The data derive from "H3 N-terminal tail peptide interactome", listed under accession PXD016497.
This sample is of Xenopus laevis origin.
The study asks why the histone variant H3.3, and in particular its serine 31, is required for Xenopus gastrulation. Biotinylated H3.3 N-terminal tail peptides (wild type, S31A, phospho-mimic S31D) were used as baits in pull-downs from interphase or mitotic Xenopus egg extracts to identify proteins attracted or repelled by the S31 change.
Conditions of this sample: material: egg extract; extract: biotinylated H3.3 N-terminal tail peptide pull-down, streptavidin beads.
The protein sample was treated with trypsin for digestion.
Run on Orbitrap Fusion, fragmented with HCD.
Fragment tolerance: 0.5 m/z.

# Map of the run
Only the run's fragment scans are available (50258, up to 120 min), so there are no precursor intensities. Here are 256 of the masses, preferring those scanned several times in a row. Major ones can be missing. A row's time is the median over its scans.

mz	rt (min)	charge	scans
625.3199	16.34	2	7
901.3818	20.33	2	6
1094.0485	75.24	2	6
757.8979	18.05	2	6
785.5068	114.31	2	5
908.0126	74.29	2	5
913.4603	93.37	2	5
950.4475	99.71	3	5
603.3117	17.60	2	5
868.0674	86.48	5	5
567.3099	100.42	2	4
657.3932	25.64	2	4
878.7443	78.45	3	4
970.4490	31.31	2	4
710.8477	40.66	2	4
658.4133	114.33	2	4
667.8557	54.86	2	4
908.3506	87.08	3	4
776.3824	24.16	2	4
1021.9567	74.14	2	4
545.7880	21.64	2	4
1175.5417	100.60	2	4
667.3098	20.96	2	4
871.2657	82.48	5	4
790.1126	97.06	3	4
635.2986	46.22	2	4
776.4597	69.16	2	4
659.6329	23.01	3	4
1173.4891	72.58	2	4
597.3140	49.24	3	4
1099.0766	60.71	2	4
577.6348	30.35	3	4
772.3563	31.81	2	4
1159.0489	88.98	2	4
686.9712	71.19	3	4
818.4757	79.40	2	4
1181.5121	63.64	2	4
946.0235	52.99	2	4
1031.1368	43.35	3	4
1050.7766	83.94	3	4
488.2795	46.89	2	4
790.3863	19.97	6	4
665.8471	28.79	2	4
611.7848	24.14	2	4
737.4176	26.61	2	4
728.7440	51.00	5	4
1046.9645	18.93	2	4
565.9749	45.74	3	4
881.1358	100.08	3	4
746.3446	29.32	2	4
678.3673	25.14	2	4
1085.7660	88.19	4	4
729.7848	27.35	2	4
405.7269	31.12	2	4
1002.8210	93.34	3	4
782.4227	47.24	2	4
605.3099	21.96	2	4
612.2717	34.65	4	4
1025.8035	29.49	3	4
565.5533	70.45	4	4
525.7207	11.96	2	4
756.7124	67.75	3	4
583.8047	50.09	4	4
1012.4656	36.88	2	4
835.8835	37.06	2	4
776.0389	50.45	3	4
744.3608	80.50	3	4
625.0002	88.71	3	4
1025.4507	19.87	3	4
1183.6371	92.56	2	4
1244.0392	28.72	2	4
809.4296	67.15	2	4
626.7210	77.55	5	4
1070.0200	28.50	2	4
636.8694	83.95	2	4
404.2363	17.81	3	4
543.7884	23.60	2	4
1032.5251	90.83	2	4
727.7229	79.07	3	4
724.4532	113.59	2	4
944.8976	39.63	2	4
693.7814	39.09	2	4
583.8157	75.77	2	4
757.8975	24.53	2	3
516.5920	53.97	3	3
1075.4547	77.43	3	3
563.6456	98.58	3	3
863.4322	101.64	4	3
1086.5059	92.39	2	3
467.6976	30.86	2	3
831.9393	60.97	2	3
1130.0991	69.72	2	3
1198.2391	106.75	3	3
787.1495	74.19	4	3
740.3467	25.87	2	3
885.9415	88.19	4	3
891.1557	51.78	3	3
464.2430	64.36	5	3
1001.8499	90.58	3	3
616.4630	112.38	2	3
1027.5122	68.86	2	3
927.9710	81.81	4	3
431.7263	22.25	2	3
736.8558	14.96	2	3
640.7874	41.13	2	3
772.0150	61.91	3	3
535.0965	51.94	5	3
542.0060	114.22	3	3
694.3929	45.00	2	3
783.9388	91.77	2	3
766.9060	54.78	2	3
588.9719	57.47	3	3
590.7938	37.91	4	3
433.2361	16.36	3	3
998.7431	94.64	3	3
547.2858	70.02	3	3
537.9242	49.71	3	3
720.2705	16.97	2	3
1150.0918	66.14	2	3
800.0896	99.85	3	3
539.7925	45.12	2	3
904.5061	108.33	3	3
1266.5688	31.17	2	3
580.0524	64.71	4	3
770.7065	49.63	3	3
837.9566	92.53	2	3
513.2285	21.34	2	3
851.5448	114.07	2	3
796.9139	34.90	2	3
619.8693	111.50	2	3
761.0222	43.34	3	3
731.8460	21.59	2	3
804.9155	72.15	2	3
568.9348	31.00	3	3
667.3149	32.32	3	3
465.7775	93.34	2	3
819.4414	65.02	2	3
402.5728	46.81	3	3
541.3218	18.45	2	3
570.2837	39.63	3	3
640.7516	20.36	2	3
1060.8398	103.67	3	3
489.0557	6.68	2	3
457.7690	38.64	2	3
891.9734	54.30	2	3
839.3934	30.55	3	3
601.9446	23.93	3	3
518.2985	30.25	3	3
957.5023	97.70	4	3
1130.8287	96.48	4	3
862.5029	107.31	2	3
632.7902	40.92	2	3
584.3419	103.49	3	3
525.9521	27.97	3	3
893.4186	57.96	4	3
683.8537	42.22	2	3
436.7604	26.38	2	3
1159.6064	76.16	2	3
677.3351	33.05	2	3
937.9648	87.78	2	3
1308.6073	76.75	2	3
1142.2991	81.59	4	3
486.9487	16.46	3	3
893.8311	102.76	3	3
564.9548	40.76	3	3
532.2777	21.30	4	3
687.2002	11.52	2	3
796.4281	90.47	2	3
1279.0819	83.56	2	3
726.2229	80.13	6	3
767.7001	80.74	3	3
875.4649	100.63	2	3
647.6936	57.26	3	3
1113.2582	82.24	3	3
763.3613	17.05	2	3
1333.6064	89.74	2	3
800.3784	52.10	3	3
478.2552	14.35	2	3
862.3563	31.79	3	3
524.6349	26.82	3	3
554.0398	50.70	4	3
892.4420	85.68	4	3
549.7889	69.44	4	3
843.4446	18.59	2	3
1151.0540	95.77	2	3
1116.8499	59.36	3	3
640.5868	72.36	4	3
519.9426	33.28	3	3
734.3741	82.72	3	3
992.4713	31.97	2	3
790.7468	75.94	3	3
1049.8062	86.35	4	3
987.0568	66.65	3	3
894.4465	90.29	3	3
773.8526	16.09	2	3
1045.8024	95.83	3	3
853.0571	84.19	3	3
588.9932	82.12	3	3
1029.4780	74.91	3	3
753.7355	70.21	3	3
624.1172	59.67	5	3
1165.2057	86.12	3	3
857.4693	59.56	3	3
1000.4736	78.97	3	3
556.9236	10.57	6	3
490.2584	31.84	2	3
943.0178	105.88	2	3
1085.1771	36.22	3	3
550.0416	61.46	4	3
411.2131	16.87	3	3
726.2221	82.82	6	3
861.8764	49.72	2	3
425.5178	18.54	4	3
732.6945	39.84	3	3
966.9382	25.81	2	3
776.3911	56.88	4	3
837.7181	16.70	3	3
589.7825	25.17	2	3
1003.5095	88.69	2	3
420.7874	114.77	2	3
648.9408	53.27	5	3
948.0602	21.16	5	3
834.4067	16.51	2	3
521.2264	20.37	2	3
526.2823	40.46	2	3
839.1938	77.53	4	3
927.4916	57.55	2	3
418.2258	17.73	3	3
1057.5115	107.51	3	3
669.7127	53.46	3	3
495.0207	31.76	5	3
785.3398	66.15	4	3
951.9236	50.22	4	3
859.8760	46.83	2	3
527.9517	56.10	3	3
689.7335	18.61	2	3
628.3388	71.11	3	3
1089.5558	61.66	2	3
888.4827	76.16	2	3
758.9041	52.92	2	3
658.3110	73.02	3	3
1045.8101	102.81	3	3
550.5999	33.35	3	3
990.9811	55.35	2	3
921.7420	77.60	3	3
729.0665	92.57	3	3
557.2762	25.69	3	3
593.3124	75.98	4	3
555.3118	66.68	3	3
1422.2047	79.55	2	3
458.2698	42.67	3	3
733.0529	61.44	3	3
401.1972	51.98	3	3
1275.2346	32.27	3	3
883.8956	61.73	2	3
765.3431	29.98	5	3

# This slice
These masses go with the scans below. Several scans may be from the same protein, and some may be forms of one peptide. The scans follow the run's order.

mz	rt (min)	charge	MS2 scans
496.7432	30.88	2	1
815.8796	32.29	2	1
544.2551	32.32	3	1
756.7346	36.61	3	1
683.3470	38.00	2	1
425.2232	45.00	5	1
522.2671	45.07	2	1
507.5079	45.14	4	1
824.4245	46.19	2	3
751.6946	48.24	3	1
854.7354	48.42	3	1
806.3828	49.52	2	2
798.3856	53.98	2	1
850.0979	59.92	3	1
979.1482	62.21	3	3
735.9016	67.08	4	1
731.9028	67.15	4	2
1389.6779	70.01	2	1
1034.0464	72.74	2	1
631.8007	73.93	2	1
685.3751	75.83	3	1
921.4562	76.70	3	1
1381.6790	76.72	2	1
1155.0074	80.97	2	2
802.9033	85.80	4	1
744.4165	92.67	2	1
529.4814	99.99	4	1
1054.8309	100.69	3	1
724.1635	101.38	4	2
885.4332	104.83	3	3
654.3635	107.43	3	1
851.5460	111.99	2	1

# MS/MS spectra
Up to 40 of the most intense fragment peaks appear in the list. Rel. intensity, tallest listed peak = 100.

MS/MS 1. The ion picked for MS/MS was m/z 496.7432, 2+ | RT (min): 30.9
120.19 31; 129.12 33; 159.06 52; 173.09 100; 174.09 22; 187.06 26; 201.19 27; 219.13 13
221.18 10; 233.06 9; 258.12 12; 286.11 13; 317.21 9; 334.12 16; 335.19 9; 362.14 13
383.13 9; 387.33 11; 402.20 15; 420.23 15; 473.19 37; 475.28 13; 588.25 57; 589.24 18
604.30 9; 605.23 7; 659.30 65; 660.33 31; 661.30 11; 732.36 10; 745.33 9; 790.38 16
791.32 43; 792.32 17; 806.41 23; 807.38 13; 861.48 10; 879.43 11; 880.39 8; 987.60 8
Peptide call: DAFADAVQR
Estimated probability: 95%
Alternative assignments: none found
Protein: KH-type splicing regulatory protein S homeolog isoform X1 (khsrp.S, A0A8J0U2Y3)
Annotated peaks: y(3) = 402.20, y(4) = 473.19, y(5) = 588.25, y(6) = 659.30, y(7) = 806.41, b(2) = 187.06, b(3) = 334.12, y(2)-NH3 = 286.11, a(2) = 159.06, a(8) = 790.38, immonium F = 120.19, y(5) isotope = 589.24, y(6) isotope = 660.33, y(7) isotope = 807.38

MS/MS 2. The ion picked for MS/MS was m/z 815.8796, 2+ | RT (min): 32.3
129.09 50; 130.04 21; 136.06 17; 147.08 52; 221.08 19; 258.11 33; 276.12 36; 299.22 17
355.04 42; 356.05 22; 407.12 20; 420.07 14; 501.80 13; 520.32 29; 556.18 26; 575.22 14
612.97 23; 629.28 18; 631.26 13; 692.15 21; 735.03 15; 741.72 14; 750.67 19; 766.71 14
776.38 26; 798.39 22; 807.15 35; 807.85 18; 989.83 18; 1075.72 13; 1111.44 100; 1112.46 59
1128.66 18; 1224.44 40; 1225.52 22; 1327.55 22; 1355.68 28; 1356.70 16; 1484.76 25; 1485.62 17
Peptide call: REQSQFYGDLMEK
Estimated probability: 99%
Alternative assignments: none found
Protein: Probable ATP-dependent RNA helicase DDX23 (ddx23.S, A0A1L8H9N0)
Annotated peaks: y(1) = 147.08, y(2) = 276.12, y(3) = 407.12, y(4) = 520.32, y(6) = 692.15, y(8)++ = 501.80, b(5) = 629.28, b(6) = 776.38, b(9) = 1111.44, b(9)++ = 556.18, b(10) = 1224.44, b(10)++ = 612.97, b(11) = 1355.68, b(12) = 1484.76, a(1) = 129.09, a(2) = 258.11, y(11)-H2O or a(11) = 1327.55, prec-H2O++ = 807.15, immonium Y = 136.06, b(9) isotope = 1112.46, b(10) isotope = 1225.52, b(11) isotope = 1356.70, b(12) isotope = 1485.62

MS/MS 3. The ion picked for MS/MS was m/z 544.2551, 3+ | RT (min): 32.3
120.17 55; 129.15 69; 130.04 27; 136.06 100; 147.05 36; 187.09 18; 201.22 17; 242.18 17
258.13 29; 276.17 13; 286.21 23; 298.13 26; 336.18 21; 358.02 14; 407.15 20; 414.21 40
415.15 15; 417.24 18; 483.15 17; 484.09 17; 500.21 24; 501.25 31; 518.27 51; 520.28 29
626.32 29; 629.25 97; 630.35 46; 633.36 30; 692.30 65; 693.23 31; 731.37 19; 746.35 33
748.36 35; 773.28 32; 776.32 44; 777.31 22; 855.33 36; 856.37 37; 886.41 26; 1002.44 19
The same neutral mass as scan 2, in a different charge state and at about the same time. The peaks in common include that scan's b(5), b(6), y(1), y(2), y(3), y(4) and y(6).
Peptide call: REQSQFYGDLMEK
Estimated probability: 99%
Alternative assignments: none found
Protein: Probable ATP-dependent RNA helicase DDX23 (ddx23.S, A0A1L8H9N0)
Annotated peaks: y(1) = 147.05, y(2) = 276.17, y(3) = 407.15, y(4) = 520.28, y(6) = 692.30, y(7) = 855.33, y(8) = 1002.44, b(2) = 286.21, b(3) = 414.21, b(4) = 501.25, b(5) = 629.25, b(6) = 776.32, b(4)-H2O = 483.15, a(1) or y(1)-H2O = 129.15, a(2) or y(2)-H2O = 258.13, immonium F = 120.17, immonium Y = 136.06, b(3) isotope = 415.15, b(5) isotope = 630.35, y(6) isotope = 693.23, b(6) isotope = 777.31

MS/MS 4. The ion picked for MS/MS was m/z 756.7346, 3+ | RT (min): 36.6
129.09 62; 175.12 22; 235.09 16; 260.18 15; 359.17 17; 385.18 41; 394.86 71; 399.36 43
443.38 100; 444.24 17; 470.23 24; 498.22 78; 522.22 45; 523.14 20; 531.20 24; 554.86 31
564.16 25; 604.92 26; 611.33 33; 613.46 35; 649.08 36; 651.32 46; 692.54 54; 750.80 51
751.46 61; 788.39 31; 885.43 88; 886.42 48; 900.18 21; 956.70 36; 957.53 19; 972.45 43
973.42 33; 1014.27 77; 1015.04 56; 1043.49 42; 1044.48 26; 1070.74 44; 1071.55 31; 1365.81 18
Peptide call: KLDLHRDFTVASPHEFVTR
Estimated probability: 99%
Alternative assignments: none found
Protein: acetyl-CoA carboxylase (LOC108715603, A0A1L8HZX3)
Annotated peaks: y(1) = 175.12, y(5) = 651.32, y(6) = 788.39, y(6)++ = 394.86, y(7) = 885.43, y(7)++ = 443.38, y(8) = 972.45, y(9) = 1043.49, y(15)++ = 900.18, y(16)++ = 956.70, y(17)++ = 1014.27, y(18)++ = 1070.74, b(4) = 470.23, b(9)++ = 564.16, b(10)++ = 613.46, b(11)++ = 649.08, b(12)++ = 692.54, y(4) or y(9)++ = 522.22, y(14)+++ or b(9)-H2O++ = 554.86, prec-H2O+++ = 750.80, y(7) isotope = 886.42, y(8) isotope = 973.42, y(9) isotope = 1044.48

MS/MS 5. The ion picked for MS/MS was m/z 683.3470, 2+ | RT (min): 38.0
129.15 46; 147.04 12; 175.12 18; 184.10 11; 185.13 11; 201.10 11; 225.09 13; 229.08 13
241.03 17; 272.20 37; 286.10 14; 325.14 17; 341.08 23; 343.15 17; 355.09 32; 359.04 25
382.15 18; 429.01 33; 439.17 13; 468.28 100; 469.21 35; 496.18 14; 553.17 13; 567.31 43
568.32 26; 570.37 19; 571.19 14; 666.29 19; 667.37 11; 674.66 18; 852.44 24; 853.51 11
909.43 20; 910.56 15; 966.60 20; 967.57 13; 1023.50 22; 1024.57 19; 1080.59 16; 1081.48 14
Peptide call: GGGGGGGGGGIDVPVPR
Estimated probability: 99%
Alternative assignments: none found
Protein: KH-type splicing regulatory protein S homeolog isoform X1 (khsrp.S, A0A8J0U2Y3)
Annotated peaks: y(1) = 175.12, y(2) = 272.20, y(4) = 468.28, y(5) = 567.31, y(8) = 852.44, y(9) = 909.43, y(10) = 966.60, y(11) = 1023.50, y(12) = 1080.59, b(4) = 229.08, b(5) = 286.10, b(6) = 343.15, b(6)-H2O = 325.14, b(7)-H2O = 382.15, b(8)-H2O = 439.17, b(9)-H2O = 496.18, b(10)-H2O = 553.17, b(11)-H2O = 666.29, a(4) = 201.10, prec-H2O++ = 674.66, y(4) isotope = 469.21, y(8) isotope = 853.51, y(9) isotope = 910.56, y(10) isotope = 967.57

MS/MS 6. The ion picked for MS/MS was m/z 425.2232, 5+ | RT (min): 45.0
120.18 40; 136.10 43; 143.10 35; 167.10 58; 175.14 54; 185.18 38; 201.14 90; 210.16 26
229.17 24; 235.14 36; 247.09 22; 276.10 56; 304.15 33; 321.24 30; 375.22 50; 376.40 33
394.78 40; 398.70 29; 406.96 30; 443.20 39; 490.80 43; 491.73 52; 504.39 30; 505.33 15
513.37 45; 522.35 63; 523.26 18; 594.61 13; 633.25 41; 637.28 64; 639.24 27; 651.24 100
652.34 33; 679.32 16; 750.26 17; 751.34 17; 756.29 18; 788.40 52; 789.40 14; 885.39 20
Peptide call: LDLHRDFT[Dehydrated]VASPHEFVTR
Estimated probability: 45%
Alternative assignments: LDLHRD[Dehydrated]FTVASPHEFVTR, probability 20%; LDLHRDFTVAS[Dehydrated]PHEFVTR, probability 15%; LD[Dehydrated]LHRDFTVASPHEFVTR, probability 10%
Localization is not certain.
Protein: acetyl-CoA carboxylase (LOC108715603, A0A1L8HZX3)
Annotated peaks, assuming the first: y(1) = 175.14, y(2) = 276.10, y(3) = 375.22, y(4) = 522.35, y(5) = 651.24, y(6) = 788.40, y(6)++ = 394.78, y(7) = 885.39, y(7)++ = 443.20, y(15)+++ = 594.61, b(2) = 229.17, b(6) = 750.26, b(8)++ = 490.80, a(2) = 201.14, immonium F = 120.18, y(4) isotope = 523.26, y(5) isotope = 652.34, y(6) isotope = 789.40

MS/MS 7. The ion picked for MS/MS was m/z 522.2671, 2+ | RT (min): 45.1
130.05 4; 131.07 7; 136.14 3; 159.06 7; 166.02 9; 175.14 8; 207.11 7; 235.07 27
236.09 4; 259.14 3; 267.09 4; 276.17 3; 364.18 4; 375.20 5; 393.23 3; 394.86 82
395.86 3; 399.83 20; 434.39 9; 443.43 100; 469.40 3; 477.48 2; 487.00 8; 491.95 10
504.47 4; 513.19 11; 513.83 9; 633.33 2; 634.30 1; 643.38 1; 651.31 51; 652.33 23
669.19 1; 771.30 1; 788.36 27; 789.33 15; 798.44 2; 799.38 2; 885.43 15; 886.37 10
Compared with scan 4, the neutral mass is about 1224.66 Da lighter. The peaks in common include scan 4's y(1), y(5), y(6), y(6)++, y(7) and y(7)++.
Peptide call: ASPHEFVTR
Estimated probability: 99%
Alternative assignments: none found
Protein: acetyl-CoA carboxylase (LOC108715603, A0A1L8HZX3)
Annotated peaks: y(1) = 175.14, y(2) = 276.17, y(5) = 651.31, y(6) = 788.36, y(6)++ = 394.86, y(7) = 885.43, y(7)++ = 443.43, y(8)++ = 487.00, b(2) = 159.06, b(4) = 393.23, b(6) = 669.19, y(2)-NH3 = 259.14, y(5)-H2O = 633.33, y(6)-NH3 = 771.30, y(7)-H2O++ = 434.39, a(2) = 131.07, prec-H2O++ = 513.19, y(5) isotope = 652.33, y(6) isotope = 789.33, y(7) isotope = 886.37

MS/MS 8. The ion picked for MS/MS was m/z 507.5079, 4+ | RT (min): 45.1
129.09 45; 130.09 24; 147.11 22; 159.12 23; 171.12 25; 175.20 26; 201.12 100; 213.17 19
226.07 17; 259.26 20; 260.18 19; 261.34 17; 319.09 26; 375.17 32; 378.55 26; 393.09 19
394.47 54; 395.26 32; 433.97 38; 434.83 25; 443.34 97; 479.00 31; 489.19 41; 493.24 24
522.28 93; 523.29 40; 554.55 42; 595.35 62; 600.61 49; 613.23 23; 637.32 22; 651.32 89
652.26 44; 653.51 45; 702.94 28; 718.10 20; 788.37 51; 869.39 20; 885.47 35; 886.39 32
Against scan 4, this peptide measures about 241.18 Da lighter. Shared peaks include scan 4's y(1), y(5), y(6) and y(7). Moved by the same mass, divided by the ion's charge: that scan's b(10)++ to 493.24 (b(8)++ here).
Peptide call: DLHRDFTVASPHEFVTR
Estimated probability: 99%
Alternative assignments: none found
Protein: acetyl-CoA carboxylase (LOC108715603, A0A1L8HZX3)
Annotated peaks: y(1) = 175.20, y(3) = 375.17, y(5) = 651.32, y(6) = 788.37, y(7) = 885.47, y(15)+++ = 600.61, b(5) = 637.32, b(8)++ = 493.24, a(2) = 201.12, b(5)++ or y(8)-H2O+++ = 319.09, b(7)++ or y(7)++ = 443.34, y(4) or b(4) = 522.28, y(5) isotope = 652.26

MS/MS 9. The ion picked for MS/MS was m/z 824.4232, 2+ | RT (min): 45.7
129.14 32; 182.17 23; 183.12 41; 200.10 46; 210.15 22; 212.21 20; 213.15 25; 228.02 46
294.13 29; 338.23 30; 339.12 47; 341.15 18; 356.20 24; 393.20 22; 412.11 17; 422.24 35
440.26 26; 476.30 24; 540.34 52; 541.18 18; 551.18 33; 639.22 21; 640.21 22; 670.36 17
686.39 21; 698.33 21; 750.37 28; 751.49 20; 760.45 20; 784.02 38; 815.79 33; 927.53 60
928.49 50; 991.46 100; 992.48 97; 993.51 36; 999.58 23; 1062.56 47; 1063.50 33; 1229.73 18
Peptide call: QVQTEAPGSPIFVM[Oxidation]K
Estimated probability: 99%
Alternative assignments: none found
Protein: acetyl-CoA carboxylase (LOC108715603, A0A1L8HZX3)
Annotated peaks: y(2) = 294.13, y(3) = 393.20, y(4) = 540.34, y(6) = 750.37, y(9) = 991.46, y(10) = 1062.56, y(14)++ = 760.45, b(2) = 228.02, b(3) = 356.20, y(1)-H2O = 129.14, b(2)-H2O = 210.15, b(3)-H2O = 338.23, b(3)-NH3 = 339.12, b(4)-NH3 = 440.26, b(6)-H2O = 639.22, b(6)-NH3 = 640.21, a(2) = 200.10, prec-H2O++ = 815.79, y(4) isotope = 541.18, y(10) isotope = 1063.50

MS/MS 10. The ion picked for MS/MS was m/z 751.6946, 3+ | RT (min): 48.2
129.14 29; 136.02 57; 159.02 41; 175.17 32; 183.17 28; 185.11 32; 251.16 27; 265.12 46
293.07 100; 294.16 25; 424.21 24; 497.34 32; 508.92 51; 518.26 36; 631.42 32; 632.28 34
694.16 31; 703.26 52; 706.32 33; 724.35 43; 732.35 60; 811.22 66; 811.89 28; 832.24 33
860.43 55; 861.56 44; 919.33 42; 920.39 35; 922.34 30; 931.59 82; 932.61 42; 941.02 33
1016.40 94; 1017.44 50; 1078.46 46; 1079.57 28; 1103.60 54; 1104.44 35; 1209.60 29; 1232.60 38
Peptide call: MPKPPIEEVESPSEADDNLR
Estimated probability: 90%
Alternative assignments: none found
Protein: acetyl-CoA carboxylase (LOC108715603, A0A1L8HZX3)
Annotated peaks: y(1) = 175.17, y(5) = 632.28, y(6) = 703.26, y(7) = 832.24, y(8) = 919.33, y(9) = 1016.40, y(9)++ = 508.92, y(11) = 1232.60, b(8) = 922.34, b(15)++ = 811.22, a(11) = 1209.60, y(9) isotope = 1017.44

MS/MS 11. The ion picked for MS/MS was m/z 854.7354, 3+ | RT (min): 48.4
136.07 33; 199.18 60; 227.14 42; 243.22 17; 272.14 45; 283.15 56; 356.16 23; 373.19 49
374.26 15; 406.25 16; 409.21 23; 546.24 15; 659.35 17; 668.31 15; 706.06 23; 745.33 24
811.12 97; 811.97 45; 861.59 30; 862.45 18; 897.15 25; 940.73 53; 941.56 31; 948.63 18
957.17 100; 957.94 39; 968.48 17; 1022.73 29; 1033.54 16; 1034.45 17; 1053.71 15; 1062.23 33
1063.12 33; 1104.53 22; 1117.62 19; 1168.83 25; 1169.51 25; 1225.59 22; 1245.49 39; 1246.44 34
Peptide call: ILEYMPVTNQKPDTDEAEDPEK
Estimated probability: 90%
Alternative assignments: none found
Protein: Probable ATP-dependent RNA helicase DDX23 (ddx23.S, A0A1L8H9N0)
Annotated peaks: y(3) = 373.19, y(7)++ = 409.21, y(9) = 1033.54, y(11) = 1245.49, y(17)++ = 957.17, y(18)++ = 1022.73, y(20)++ = 1168.83, b(2) = 227.14, b(3) = 356.16, b(11)++ = 659.35, a(2) = 199.18, immonium Y = 136.07, y(3) isotope = 374.26, y(11) isotope = 1246.44

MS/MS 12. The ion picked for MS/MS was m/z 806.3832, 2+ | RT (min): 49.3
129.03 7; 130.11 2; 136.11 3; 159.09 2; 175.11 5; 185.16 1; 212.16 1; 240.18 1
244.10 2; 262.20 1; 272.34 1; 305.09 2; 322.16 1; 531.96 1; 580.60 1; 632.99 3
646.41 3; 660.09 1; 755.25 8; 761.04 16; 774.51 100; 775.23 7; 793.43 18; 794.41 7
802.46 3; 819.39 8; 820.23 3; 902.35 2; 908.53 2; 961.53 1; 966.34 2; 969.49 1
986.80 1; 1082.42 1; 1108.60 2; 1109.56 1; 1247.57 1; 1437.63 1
Peptide call: M[Oxidation]AERAEDFPNLFR
Estimated probability: 99%
Alternative assignments: none found
Protein: acetyl-CoA carboxylase (LOC108715603, A0A1L8HZX3)
Annotated peaks: y(1) = 175.11, y(2) = 322.16, y(5) = 646.41, y(6) = 793.43, y(7) = 908.53, y(9) = 1108.60, y(10)++ = 632.99, b(7) = 819.39, b(12) = 1437.63, b(7)-NH3 = 802.46, y(6) isotope = 794.41, b(7) isotope = 820.23, y(9) isotope = 1109.56

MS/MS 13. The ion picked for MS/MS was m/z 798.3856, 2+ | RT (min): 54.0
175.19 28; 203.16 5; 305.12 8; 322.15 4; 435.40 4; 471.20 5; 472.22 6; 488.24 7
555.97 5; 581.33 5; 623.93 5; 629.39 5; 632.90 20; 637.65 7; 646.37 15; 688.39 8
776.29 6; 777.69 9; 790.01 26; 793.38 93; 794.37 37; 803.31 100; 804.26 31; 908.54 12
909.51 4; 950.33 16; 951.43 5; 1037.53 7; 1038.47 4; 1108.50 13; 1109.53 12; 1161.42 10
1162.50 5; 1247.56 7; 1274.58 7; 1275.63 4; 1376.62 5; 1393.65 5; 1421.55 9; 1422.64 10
Compared with scan 12, this peptide measures about 16.00 Da lighter. Shared peaks include scan 12's y(1), y(2), y(5), y(6), y(7), y(9) and y(10)++. Shifted by that mass: that scan's b(7) to 803.31, b(12) to 1421.55.
Peptide call: MAERAEDFPNLFR
Estimated probability: 99%
Alternative assignments: none found
Protein: acetyl-CoA carboxylase (LOC108715603, A0A1L8HZX3)
Annotated peaks: y(1) = 175.19, y(2) = 322.15, y(3) = 435.40, y(5) = 646.37, y(6) = 793.38, y(7) = 908.54, y(8) = 1037.53, y(9) = 1108.50, y(10)++ = 632.90, b(2) = 203.16, b(4) = 488.24, b(6) = 688.39, b(7) = 803.31, b(8) = 950.33, b(10) = 1161.42, b(10)++ = 581.33, b(11) = 1274.58, b(12) = 1421.55, y(2)-NH3 = 305.12, y(5)-NH3 = 629.39, y(6)-NH3 = 776.29, y(10)-NH3 = 1247.56, y(10)-H2O++ = 623.93, y(11)-NH3 = 1376.62, b(4)-NH3 = 471.20, y(6) isotope = 794.37, b(7) isotope = 804.26, y(7) isotope = 909.51, b(8) isotope = 951.43, y(8) isotope = 1038.47, b(10) isotope = 1162.50, b(11) isotope = 1275.63

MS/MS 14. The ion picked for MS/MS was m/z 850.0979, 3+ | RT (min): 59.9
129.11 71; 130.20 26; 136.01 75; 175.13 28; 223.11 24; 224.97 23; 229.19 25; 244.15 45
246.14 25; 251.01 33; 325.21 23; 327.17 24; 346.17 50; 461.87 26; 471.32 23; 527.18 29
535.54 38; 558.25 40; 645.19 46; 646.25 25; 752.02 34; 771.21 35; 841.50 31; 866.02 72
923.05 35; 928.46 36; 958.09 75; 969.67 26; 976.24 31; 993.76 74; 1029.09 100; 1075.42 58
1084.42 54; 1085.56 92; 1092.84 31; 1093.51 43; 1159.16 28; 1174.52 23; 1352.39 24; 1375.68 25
Peptide call: YSLQAAAILDSSDKPDEVSPSQVK
Estimated probability: 90%
Alternative assignments: none found
Protein: Signal recognition particle subunit SRP68 (srp68.S, A0A974BTV9)
Annotated peaks: y(2) = 246.14, y(5) = 558.25, y(6) = 645.19, y(10) = 1085.56, y(14)++ = 752.02, y(16)++ = 866.02, y(18)++ = 958.09, y(19)++ = 993.76, y(20)++ = 1029.09, y(21)++ = 1093.51, b(2) = 251.01, y(1)-H2O = 129.11, y(2)-NH3 = 229.19, b(3)-H2O = 346.17, a(2) = 223.11, immonium Y = 136.01, y(6) isotope = 646.25

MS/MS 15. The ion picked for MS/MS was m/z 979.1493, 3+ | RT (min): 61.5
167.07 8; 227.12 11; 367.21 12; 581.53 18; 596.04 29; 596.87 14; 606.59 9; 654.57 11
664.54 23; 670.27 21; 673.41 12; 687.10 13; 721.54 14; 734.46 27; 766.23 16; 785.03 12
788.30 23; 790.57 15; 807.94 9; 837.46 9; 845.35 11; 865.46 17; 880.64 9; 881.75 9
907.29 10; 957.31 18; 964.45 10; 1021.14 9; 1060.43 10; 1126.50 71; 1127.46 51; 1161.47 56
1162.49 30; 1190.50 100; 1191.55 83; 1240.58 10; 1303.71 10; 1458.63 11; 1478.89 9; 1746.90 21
Peptide call: RN[Deamidated]SQTSLGSQTPSLSSLPETEPLTTM[Oxidation]R
Estimated probability: 50%
Alternative assignments: RNSQ[Deamidated]TSLGSQTPSLSSLPETEPLTTM[Oxidation]R, probability 30%
Localization is not certain.
Protein: acetyl-CoA carboxylase (LOC108715603, A0A1L8HZX3), if the peptide is right
Annotated peaks, assuming the first: y(6) = 734.46, y(8) = 964.45, y(10) = 1190.50, y(10)++ = 596.04, y(11) = 1303.71, b(7) = 788.30, b(8) = 845.35, b(10) = 1060.43, b(11) = 1161.47, b(11)++ = 581.53, b(13)++ = 673.41, b(14) = 1458.63, b(12)-H2O = 1240.58, b(13)-H2O++ = 664.54, b(16)-H2O++ = 807.94, b(11) isotope = 1162.49, y(10) isotope = 1191.55

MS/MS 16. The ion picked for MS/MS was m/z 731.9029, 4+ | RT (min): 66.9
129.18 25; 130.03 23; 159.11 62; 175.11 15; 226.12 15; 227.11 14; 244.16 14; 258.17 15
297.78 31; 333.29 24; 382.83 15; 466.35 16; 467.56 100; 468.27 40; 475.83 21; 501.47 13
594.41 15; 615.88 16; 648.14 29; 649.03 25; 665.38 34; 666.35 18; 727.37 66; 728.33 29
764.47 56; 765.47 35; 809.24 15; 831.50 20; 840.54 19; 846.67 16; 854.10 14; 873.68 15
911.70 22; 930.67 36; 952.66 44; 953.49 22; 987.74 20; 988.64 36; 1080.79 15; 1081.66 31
Peptide call: RIPVQAVWAGWGHASENPKLPELLQK
Estimated probability: 99%
Alternative assignments: none found
Protein: acetyl-CoA carboxylase (LOC108715603, A0A1L8HZX3)
Annotated peaks: y(4) = 501.47, y(6) = 727.37, y(7) = 840.54, y(17)++ = 952.66, b(4) = 466.35, b(5) = 594.41, b(5)++ = 297.78, b(6) = 665.38, b(6)++ = 333.29, b(7) = 764.47, b(7)++ = 382.83, b(8)++ = 475.83, b(15)++ = 809.24, b(16)++ = 873.68, b(17)++ = 930.67, b(23)+++ = 846.67, y(2)-NH3 = 258.17, a(1) or y(1)-H2O = 129.18, immonium W = 159.11, b(6) isotope = 666.35, y(6) isotope = 728.33

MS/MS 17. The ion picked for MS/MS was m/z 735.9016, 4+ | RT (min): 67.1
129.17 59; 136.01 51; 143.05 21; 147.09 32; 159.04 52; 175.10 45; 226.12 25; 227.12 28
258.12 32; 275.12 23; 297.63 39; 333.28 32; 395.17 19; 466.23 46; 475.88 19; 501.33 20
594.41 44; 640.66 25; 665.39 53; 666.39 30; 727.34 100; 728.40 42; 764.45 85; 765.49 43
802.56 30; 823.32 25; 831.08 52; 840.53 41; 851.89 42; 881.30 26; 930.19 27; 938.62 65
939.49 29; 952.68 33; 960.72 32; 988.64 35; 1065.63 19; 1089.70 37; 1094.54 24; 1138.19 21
Peptide call: RIPVQAVW[Oxidation]AGWGHASENPKLPELLQK
Estimated probability: 45%
Alternative assignments: RIPVQAVWAGW[Oxidation]GHASENPKLPELLQK, probability 20%
Localization is not certain.
Protein: acetyl-CoA carboxylase (LOC108715603, A0A1L8HZX3), if the peptide is right
Annotated peaks, assuming the first: y(1) = 147.09, y(2) = 275.12, y(4) = 501.33, y(6) = 727.34, y(7) = 840.53, y(9) = 1065.63, y(14)++ = 802.56, y(15)++ = 831.08, y(17)++ = 952.68, b(4) = 466.23, b(5) = 594.41, b(5)++ = 297.63, b(6) = 665.39, b(6)++ = 333.28, b(7) = 764.45, b(10) = 1094.54, b(11)++ = 640.66, b(16)++ = 881.30, b(17)++ = 938.62, b(23)+++ = 851.89, a(1) or y(1)-H2O = 129.17, immonium W = 159.04, b(6) isotope = 666.39, y(6) isotope = 728.40, b(7) isotope = 765.49

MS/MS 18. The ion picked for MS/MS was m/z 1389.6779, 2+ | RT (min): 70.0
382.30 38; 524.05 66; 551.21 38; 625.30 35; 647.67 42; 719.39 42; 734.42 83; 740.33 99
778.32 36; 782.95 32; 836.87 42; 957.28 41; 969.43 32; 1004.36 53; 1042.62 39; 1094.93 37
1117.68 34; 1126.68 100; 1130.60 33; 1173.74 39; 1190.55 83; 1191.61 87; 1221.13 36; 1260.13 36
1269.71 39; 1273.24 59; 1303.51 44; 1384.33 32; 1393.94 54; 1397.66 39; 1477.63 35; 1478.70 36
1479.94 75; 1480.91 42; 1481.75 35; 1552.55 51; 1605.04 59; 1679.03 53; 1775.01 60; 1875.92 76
Peptide call: NSQTSLGSQTPSLSSLPETEPLTTM[Oxidation]R
Estimated probability: 90%
Alternative assignments: none found
Protein: acetyl-CoA carboxylase (LOC108715603, A0A1L8HZX3)
Annotated peaks: y(4) = 524.05, y(6) = 734.42, y(10) = 1190.55, y(11) = 1303.51, y(13) = 1477.63, y(16) = 1775.01, y(17) = 1875.92, b(10) = 1004.36, y(13) isotope = 1478.70

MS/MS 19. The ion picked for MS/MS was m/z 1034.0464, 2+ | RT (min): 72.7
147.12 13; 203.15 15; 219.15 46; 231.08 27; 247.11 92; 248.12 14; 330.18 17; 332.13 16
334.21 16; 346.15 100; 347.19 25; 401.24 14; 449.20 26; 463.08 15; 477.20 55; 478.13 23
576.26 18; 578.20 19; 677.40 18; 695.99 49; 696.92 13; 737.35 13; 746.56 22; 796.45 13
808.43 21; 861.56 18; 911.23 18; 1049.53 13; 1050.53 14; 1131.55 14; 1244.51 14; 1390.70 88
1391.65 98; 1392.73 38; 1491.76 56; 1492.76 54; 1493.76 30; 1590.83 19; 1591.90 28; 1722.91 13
Peptide call: FVVMVTPEDLKANAEYIK
Estimated probability: 99%
Alternative assignments: none found
Protein: acetyl-CoA carboxylase (LOC108715603, A0A1L8HZX3)
Annotated peaks: y(1) = 147.12, y(6) = 737.35, y(7) = 808.43, y(9) = 1049.53, y(12) = 1390.70, y(12)++ = 695.99, y(13) = 1491.76, y(13)++ = 746.56, y(14) = 1590.83, y(15)++ = 861.56, y(16)++ = 911.23, b(2) = 247.11, b(3) = 346.15, b(4) = 477.20, b(5) = 576.26, b(6) = 677.40, b(10) = 1131.55, a(2) = 219.15, a(4) = 449.20, b(4) isotope = 478.13, y(13) isotope = 1492.76

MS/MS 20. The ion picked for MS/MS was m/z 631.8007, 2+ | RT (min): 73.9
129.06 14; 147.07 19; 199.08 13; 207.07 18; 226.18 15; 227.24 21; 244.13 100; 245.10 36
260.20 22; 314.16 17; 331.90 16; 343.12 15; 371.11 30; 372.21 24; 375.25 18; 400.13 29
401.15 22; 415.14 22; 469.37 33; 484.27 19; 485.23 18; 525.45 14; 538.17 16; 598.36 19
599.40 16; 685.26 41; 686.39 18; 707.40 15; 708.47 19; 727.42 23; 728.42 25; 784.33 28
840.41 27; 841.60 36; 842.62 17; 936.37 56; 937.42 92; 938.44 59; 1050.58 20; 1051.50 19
Peptide call: EDSFVFYDLK
Estimated probability: 99%
Alternative assignments: none found
Protein: Probable ATP-dependent RNA helicase DDX23 (ddx23.S, A0A1L8H9N0)
Annotated peaks: y(1) = 147.07, y(2) = 260.20, y(3) = 375.25, y(4) = 538.17, y(5) = 685.26, y(5)++ = 343.12, y(6) = 784.33, b(3) = 331.90, y(1)-H2O = 129.06, b(3)-H2O = 314.16, b(6)-H2O = 707.40, y(5) isotope = 686.39

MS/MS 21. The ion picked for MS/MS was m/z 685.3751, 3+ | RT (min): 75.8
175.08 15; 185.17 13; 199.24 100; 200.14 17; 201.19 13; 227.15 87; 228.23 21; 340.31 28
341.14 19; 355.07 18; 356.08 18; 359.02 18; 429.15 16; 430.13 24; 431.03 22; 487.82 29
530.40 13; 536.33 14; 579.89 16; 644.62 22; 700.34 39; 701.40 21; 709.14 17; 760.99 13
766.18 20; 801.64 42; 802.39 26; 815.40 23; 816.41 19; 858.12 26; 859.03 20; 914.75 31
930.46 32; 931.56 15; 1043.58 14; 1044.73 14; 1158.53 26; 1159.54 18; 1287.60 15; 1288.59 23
Peptide call: LLLLANEEDLDDGLNLKR
Estimated probability: 99%
Alternative assignments: none found
Protein: Translation initiation factor eIF2B subunit gamma (eif2b3.L, A0A8J1MVN3)
Annotated peaks: y(1) = 175.08, y(4) = 530.40, y(6) = 700.34, y(7) = 815.40, y(8) = 930.46, y(9) = 1043.58, y(10) = 1158.53, y(10)++ = 579.89, y(11) = 1287.60, y(11)++ = 644.62, y(11)+++ = 430.13, y(12)++ = 709.14, y(13)++ = 766.18, y(14)++ = 801.64, y(15)++ = 858.12, y(16)++ = 914.75, b(2) = 227.15, b(3) = 340.31, a(2) = 199.24, y(6) isotope = 701.40, y(8) isotope = 931.56, y(10) isotope = 1159.54

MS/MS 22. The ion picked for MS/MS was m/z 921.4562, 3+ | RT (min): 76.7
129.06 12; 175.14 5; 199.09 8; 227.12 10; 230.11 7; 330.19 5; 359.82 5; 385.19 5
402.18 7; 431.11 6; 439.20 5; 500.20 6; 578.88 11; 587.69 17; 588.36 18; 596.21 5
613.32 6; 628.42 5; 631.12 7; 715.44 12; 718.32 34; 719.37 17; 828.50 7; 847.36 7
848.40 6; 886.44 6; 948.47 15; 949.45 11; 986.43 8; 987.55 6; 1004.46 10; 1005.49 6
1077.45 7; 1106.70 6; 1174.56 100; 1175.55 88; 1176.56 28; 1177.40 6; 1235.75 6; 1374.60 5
Compared with scan 18, this peptide measures about 15.99 Da lighter. Shared peaks include scan 18's b(10). Shifted by that mass: that scan's y(6) to 718.32, y(10) to 1174.56.
Peptide call: NSQTSLGSQTPSLSSLPETEPLTTMR
Estimated probability: 90%
Alternative assignments: none found
Protein: acetyl-CoA carboxylase (LOC108715603, A0A1L8HZX3)
Annotated peaks: y(1) = 175.14, y(6) = 718.32, y(6)++ = 359.82, y(7) = 847.36, y(8) = 948.47, y(9) = 1077.45, y(10) = 1174.56, y(10)++ = 587.69, y(12) = 1374.60, b(3) = 330.19, b(4) = 431.11, b(6) = 631.12, b(10) = 1004.46, y(10)-H2O++ = 578.88, b(5)-H2O = 500.20, b(6)-H2O = 613.32, b(10)-H2O = 986.43, y(6) isotope = 719.37, y(8) isotope = 949.45, b(10) isotope = 1005.49, y(10) isotope = 1175.55

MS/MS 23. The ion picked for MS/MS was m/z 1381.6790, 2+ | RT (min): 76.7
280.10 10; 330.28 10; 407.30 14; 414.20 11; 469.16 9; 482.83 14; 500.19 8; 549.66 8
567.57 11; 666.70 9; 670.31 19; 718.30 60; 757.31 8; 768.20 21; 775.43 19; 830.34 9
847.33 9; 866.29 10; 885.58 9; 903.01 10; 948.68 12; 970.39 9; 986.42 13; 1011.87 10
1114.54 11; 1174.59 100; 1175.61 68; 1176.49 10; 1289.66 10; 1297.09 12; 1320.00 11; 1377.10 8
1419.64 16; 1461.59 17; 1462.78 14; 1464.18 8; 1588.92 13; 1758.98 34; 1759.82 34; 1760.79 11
Same neutral mass as scan 22, at another charge and at about the same time. Shared peaks include that scan's b(3), y(6), y(7), y(8) and y(10).
Peptide call: NSQTSLGSQTPSLSSLPETEPLTTMR
Estimated probability: 90%
Alternative assignments: none found
Protein: acetyl-CoA carboxylase (LOC108715603, A0A1L8HZX3)
Annotated peaks: y(3) = 407.30, y(6) = 718.30, y(7) = 847.33, y(8) = 948.68, y(10) = 1174.59, y(13) = 1461.59, y(16) = 1758.98, b(3) = 330.28, b(8) = 775.43, b(16) = 1588.92, y(7)-NH3 = 830.34, b(4)-NH3 = 414.20, b(5)-H2O = 500.19, b(7)-H2O = 670.31, b(8)-H2O = 757.31, b(9)-H2O = 885.58, b(10)-H2O = 986.42, y(10) isotope = 1175.61, y(13) isotope = 1462.78, y(16) isotope = 1759.82

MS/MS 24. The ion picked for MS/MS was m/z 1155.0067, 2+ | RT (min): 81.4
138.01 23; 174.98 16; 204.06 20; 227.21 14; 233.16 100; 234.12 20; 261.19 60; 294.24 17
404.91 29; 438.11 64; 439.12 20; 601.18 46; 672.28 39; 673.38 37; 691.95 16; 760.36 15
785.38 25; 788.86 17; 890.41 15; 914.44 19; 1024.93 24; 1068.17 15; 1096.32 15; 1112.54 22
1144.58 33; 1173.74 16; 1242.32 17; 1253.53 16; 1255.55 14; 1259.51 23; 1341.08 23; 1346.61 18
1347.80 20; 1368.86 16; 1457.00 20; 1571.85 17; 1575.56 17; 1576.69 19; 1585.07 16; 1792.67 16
Peptide call: FILGSSEDNSDDDELAYGSFK
Estimated probability: 99%
Alternative assignments: none found
Protein: acetyl-CoA carboxylase (LOC108715603, A0A1L8HZX3)
Annotated peaks: y(2) = 294.24, y(4) = 438.11, y(5) = 601.18, y(6) = 672.28, y(7) = 785.38, y(8) = 914.44, y(10) = 1144.58, y(11) = 1259.51, y(12) = 1346.61, y(14) = 1575.56, y(19)++ = 1024.93, b(2) = 261.19, a(2) = 233.16, y(4) isotope = 439.12, y(14) isotope = 1576.69

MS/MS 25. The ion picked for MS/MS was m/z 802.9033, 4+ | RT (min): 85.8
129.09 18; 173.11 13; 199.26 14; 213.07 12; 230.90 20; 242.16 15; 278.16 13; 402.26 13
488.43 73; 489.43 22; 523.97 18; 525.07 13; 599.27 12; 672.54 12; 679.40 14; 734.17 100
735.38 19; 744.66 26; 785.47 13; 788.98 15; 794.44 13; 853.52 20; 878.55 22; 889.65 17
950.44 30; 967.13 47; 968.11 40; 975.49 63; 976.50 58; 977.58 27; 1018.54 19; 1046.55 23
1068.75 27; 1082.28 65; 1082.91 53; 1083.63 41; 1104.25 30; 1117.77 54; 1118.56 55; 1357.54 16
Peptide call: MAERAEDFPNLFRQVQTEAPGSPIFVMK
Estimated probability: 90%
Alternative assignments: none found
Protein: acetyl-CoA carboxylase (LOC108715603, A0A1L8HZX3)
Annotated peaks: y(2) = 278.16, y(6) = 734.17, y(8) = 878.55, y(9) = 975.49, y(10) = 1046.55, b(7)++ = 402.26, b(8) = 950.44, b(14)++ = 853.52, b(16)++ = 967.13, b(18)++ = 1082.28, b(19)++ = 1117.77, y(1)-H2O = 129.09, y(9)++ or b(4) = 488.43

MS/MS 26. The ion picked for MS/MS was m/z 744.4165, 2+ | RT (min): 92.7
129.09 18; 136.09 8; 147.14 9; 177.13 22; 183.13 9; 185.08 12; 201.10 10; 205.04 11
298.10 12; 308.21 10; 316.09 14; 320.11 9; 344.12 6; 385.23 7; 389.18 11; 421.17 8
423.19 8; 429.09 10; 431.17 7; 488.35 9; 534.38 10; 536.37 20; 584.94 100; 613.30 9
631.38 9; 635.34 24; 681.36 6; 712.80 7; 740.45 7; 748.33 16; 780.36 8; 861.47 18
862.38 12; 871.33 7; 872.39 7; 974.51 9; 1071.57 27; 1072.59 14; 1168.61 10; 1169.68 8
Peptide call: GFDPPIIIFVNQK
Estimated probability: 99%
Alternative assignments: none found
Protein: Probable ATP-dependent RNA helicase DDX23 (ddx23.S, A0A1L8H9N0)
Annotated peaks: y(1) = 147.14, y(3) = 389.18, y(5) = 635.34, y(6) = 748.33, y(7) = 861.47, y(7)++ = 431.17, y(8) = 974.51, y(9) = 1071.57, y(9)++ = 536.37, y(10) = 1168.61, y(10)++ = 584.94, b(2) = 205.04, b(3) = 320.11, b(7) = 740.45, y(1)-H2O = 129.09, a(2) = 177.13, y(7) isotope = 862.38, y(9) isotope = 1072.59, y(10) isotope = 1169.68

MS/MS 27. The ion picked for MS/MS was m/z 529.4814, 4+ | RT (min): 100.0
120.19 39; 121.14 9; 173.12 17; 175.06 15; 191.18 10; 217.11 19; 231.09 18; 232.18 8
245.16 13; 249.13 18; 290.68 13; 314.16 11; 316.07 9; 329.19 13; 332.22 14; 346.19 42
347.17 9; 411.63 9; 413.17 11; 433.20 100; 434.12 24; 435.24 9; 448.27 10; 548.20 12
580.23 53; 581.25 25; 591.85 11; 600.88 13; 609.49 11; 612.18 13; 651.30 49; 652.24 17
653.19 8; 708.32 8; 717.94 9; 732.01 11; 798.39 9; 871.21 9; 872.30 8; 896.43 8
Peptide call: unassigned

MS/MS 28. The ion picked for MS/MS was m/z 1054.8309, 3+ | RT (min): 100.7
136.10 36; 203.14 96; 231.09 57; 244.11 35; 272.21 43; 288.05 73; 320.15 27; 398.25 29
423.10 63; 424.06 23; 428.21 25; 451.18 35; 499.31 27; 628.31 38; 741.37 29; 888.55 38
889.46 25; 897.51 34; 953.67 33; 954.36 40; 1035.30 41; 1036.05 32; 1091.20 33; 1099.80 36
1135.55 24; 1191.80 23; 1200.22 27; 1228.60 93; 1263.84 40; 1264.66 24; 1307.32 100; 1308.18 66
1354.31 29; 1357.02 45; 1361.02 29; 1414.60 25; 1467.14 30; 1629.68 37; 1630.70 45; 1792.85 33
Peptide call: MVGYVSAGTVEYLYS[Dehydrated]EDGSFHFLELNPR
Estimated probability: 30%
Alternative assignments: MVGYVSAGTVEYLYSED[Dehydrated]GSFHFLELNPR, probability 20%; MVGYVSAGTVEYLYSE[Dehydrated]DGSFHFLELNPR, probability 20%; MVGYVSAGTVEYLYSEDGS[Dehydrated]FHFLELNPR, probability 15%
Localization is not certain.
Protein: acetyl-CoA carboxylase (LOC108715603, A0A1L8HZX3)
Annotated peaks, assuming the first: y(2) = 272.21, y(4) = 499.31, y(5) = 628.31, y(6) = 741.37, y(7) = 888.55, y(14) = 1629.68, y(15) = 1792.85, y(16)++ = 953.67, y(17)++ = 1035.30, y(18)++ = 1099.80, y(22)++ = 1263.84, y(23)++ = 1307.32, y(24)++ = 1357.02, y(26)++ = 1467.14, b(2) = 231.09, b(3) = 288.05, b(4) = 451.18, y(12)-NH3 = 1414.60, a(2) = 203.14, immonium Y = 136.10, y(7) isotope = 889.46, y(14) isotope = 1630.70

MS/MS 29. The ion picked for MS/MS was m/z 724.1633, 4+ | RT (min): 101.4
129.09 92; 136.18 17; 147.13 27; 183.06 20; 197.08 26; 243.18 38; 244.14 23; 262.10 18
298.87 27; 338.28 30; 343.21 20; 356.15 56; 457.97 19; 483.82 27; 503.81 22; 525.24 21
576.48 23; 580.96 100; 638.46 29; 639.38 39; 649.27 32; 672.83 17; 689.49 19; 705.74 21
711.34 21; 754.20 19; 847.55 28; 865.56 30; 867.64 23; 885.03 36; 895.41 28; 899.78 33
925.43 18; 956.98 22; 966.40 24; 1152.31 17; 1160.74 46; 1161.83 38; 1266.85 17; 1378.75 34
Peptide call: GGKIPNPIRSWVDSILPPHILEVIDK
Estimated probability: 90%
Alternative assignments: none found
Protein: Probable ATP-dependent RNA helicase DDX23 (ddx23.S, A0A1L8H9N0)
Annotated peaks: y(1) = 147.13, y(2) = 262.10, y(8) = 966.40, y(8)++ = 483.82, y(10) = 1160.74, y(10)++ = 580.96, b(3) = 243.18, b(4) = 356.15, b(13)++ = 711.34, b(14)++ = 754.20, b(16)++ = 867.64, b(19)+++ = 689.49, y(1)-H2O = 129.09, b(4)-H2O = 338.28, y(10) isotope = 1161.83

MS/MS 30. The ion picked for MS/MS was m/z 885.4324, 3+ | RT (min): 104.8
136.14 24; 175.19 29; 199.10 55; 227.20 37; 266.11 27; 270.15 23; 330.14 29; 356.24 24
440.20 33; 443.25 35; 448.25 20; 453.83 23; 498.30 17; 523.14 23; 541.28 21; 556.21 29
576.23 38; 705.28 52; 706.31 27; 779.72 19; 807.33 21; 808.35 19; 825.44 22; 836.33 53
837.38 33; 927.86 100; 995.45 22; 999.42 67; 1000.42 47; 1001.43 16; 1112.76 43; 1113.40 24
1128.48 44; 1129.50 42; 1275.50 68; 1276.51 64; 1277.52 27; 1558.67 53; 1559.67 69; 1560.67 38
Peptide call: IIEEAPATVATPSVFEYMEQCAVR
Estimated probability: 99%
Alternative assignments: none found
Protein: acetyl-CoA carboxylase (LOC108715603, A0A1L8HZX3)
Annotated peaks: y(1) = 175.19, y(4) = 448.25, y(5) = 576.23, y(6) = 705.28, y(7) = 836.33, y(8) = 999.42, y(9) = 1128.48, y(10) = 1275.50, y(13) = 1558.67, y(13)++ = 779.72, b(2) = 227.20, b(3) = 356.24, b(5) = 556.21, b(8) = 825.44, b(10) = 995.45, b(10)++ = 498.30, b(8)-H2O = 807.33, a(2) = 199.10, immonium Y = 136.14, y(7) isotope = 837.38, y(8) isotope = 1000.42, y(10) isotope = 1276.51

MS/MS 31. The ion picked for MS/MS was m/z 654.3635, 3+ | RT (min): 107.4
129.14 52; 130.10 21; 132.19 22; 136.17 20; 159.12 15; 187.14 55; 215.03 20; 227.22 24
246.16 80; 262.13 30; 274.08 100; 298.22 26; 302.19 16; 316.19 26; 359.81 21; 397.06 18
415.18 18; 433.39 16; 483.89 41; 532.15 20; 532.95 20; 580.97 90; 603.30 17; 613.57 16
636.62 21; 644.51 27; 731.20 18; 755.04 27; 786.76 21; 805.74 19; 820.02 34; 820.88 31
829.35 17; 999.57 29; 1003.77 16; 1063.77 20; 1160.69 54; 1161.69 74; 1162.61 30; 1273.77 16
Against scan 29, the neutral mass is about 932.56 Da lighter. The peaks in common include scan 29's y(2), y(8)++, y(10) and y(10)++.
Peptide call: SWVDSILPPHILEVIDK
Estimated probability: 99%
Alternative assignments: none found
Protein: Probable ATP-dependent RNA helicase DDX23 (ddx23.S, A0A1L8H9N0)
Annotated peaks: y(2) = 262.13, y(5) = 603.30, y(5)++ = 302.19, y(7) = 829.35, y(7)++ = 415.18, y(8)++ = 483.89, y(9) = 1063.77, y(9)++ = 532.15, y(10) = 1160.69, y(10)++ = 580.97, y(11) = 1273.77, b(2) = 274.08, b(3)++ = 187.14, y(1)-H2O = 129.14, a(2) = 246.16, immonium W = 159.12

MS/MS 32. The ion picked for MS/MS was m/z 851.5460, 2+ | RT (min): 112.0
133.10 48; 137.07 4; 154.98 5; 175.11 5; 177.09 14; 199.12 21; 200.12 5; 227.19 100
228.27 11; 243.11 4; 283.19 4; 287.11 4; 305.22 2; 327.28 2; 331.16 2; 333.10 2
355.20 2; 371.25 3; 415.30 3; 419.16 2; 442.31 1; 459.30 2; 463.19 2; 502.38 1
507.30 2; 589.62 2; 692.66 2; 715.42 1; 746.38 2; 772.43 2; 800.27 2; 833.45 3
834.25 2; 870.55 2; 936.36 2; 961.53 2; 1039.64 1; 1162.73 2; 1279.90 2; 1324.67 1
Peptide call: not identified

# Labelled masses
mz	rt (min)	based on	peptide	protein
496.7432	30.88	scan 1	DAFADAVQR	khsrp.S
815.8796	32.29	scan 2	REQSQFYGDLMEK	ddx23.S
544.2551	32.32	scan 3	REQSQFYGDLMEK	ddx23.S
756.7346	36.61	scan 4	KLDLHRDFTVASPHEFVTR	acetyl-CoA carboxylase (A0A1L8HZX3)
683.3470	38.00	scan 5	GGGGGGGGGGIDVPVPR	khsrp.S
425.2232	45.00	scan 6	LDLHRDFT[Dehydrated]VASPHEFVTR (site uncertain)	acetyl-CoA carboxylase (A0A1L8HZX3)
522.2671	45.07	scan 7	ASPHEFVTR	acetyl-CoA carboxylase (A0A1L8HZX3)
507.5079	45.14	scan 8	DLHRDFTVASPHEFVTR	acetyl-CoA carboxylase (A0A1L8HZX3)
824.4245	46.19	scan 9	QVQTEAPGSPIFVM[Oxidation]K	acetyl-CoA carboxylase (A0A1L8HZX3)
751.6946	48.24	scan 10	MPKPPIEEVESPSEADDNLR	acetyl-CoA carboxylase (A0A1L8HZX3)
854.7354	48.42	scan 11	ILEYMPVTNQKPDTDEAEDPEK	ddx23.S
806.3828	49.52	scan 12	M[Oxidation]AERAEDFPNLFR	acetyl-CoA carboxylase (A0A1L8HZX3)
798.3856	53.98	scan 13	MAERAEDFPNLFR	acetyl-CoA carboxylase (A0A1L8HZX3)
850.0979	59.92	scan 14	YSLQAAAILDSSDKPDEVSPSQVK	srp68.S
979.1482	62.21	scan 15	RN[Deamidated]SQTSLGSQTPSLSSLPETEPLTTM[Oxidation]R (only a guess)	acetyl-CoA carboxylase (A0A1L8HZX3), if the peptide is right
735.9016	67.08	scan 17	RIPVQAVW[Oxidation]AGWGHASENPKLPELLQK (only a guess)	acetyl-CoA carboxylase (A0A1L8HZX3), if the peptide is right
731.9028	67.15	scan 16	RIPVQAVWAGWGHASENPKLPELLQK	acetyl-CoA carboxylase (A0A1L8HZX3)
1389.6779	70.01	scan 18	NSQTSLGSQTPSLSSLPETEPLTTM[Oxidation]R	acetyl-CoA carboxylase (A0A1L8HZX3)
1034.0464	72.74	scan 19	FVVMVTPEDLKANAEYIK	acetyl-CoA carboxylase (A0A1L8HZX3)
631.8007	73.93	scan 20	EDSFVFYDLK	ddx23.S
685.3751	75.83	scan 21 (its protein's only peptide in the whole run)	LLLLANEEDLDDGLNLKR	eif2b3.L (rests on one peptide)
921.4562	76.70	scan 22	NSQTSLGSQTPSLSSLPETEPLTTMR	acetyl-CoA carboxylase (A0A1L8HZX3)
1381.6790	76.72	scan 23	NSQTSLGSQTPSLSSLPETEPLTTMR	acetyl-CoA carboxylase (A0A1L8HZX3)
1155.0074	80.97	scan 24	FILGSSEDNSDDDELAYGSFK	acetyl-CoA carboxylase (A0A1L8HZX3)
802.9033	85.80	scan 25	MAERAEDFPNLFRQVQTEAPGSPIFVMK	acetyl-CoA carboxylase (A0A1L8HZX3)
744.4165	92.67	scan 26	GFDPPIIIFVNQK	ddx23.S
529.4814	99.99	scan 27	no label	-
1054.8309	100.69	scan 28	MVGYVSAGTVEYLYS[Dehydrated]EDGSFHFLELNPR (site uncertain)	acetyl-CoA carboxylase (A0A1L8HZX3)
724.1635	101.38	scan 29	GGKIPNPIRSWVDSILPPHILEVIDK	ddx23.S
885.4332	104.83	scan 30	IIEEAPATVATPSVFEYMEQCAVR	acetyl-CoA carboxylase (A0A1L8HZX3)
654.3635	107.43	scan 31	SWVDSILPPHILEVIDK	ddx23.S
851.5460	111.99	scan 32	no label	-

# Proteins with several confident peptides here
- Scans 1 and 5: 2 peptides of KH-type splicing regulatory protein S homeolog isoform X1 (khsrp.S, A0A8J0U2Y3). These scans cover residues 14-22 and 269-285 of its 673 residues.
- Scans 2, 3, 11, 20, 26, 29 and 31: 6 peptides of Probable ATP-dependent RNA helicase DDX23 (ddx23.S, A0A1L8H9N0). These scans cover residues 296-308, 365-390, 548-569, 644-656 and 753-762 of its 802 residues.
- Scans 4, 6, 7, 8, 9, 10, 12, 13, 16, 18, 19, 22, 23, 24, 25, 28 and 30: 14 peptides of acetyl-CoA carboxylase (LOC108715603, A0A1L8HZX3). These scans cover residues 48-67, 128-148, 153-178, 195-213, 255-272, 301-326, 426-453, 490-513 and 517-544 of its 2426 residues. Scans 15 and 17 may belong here too.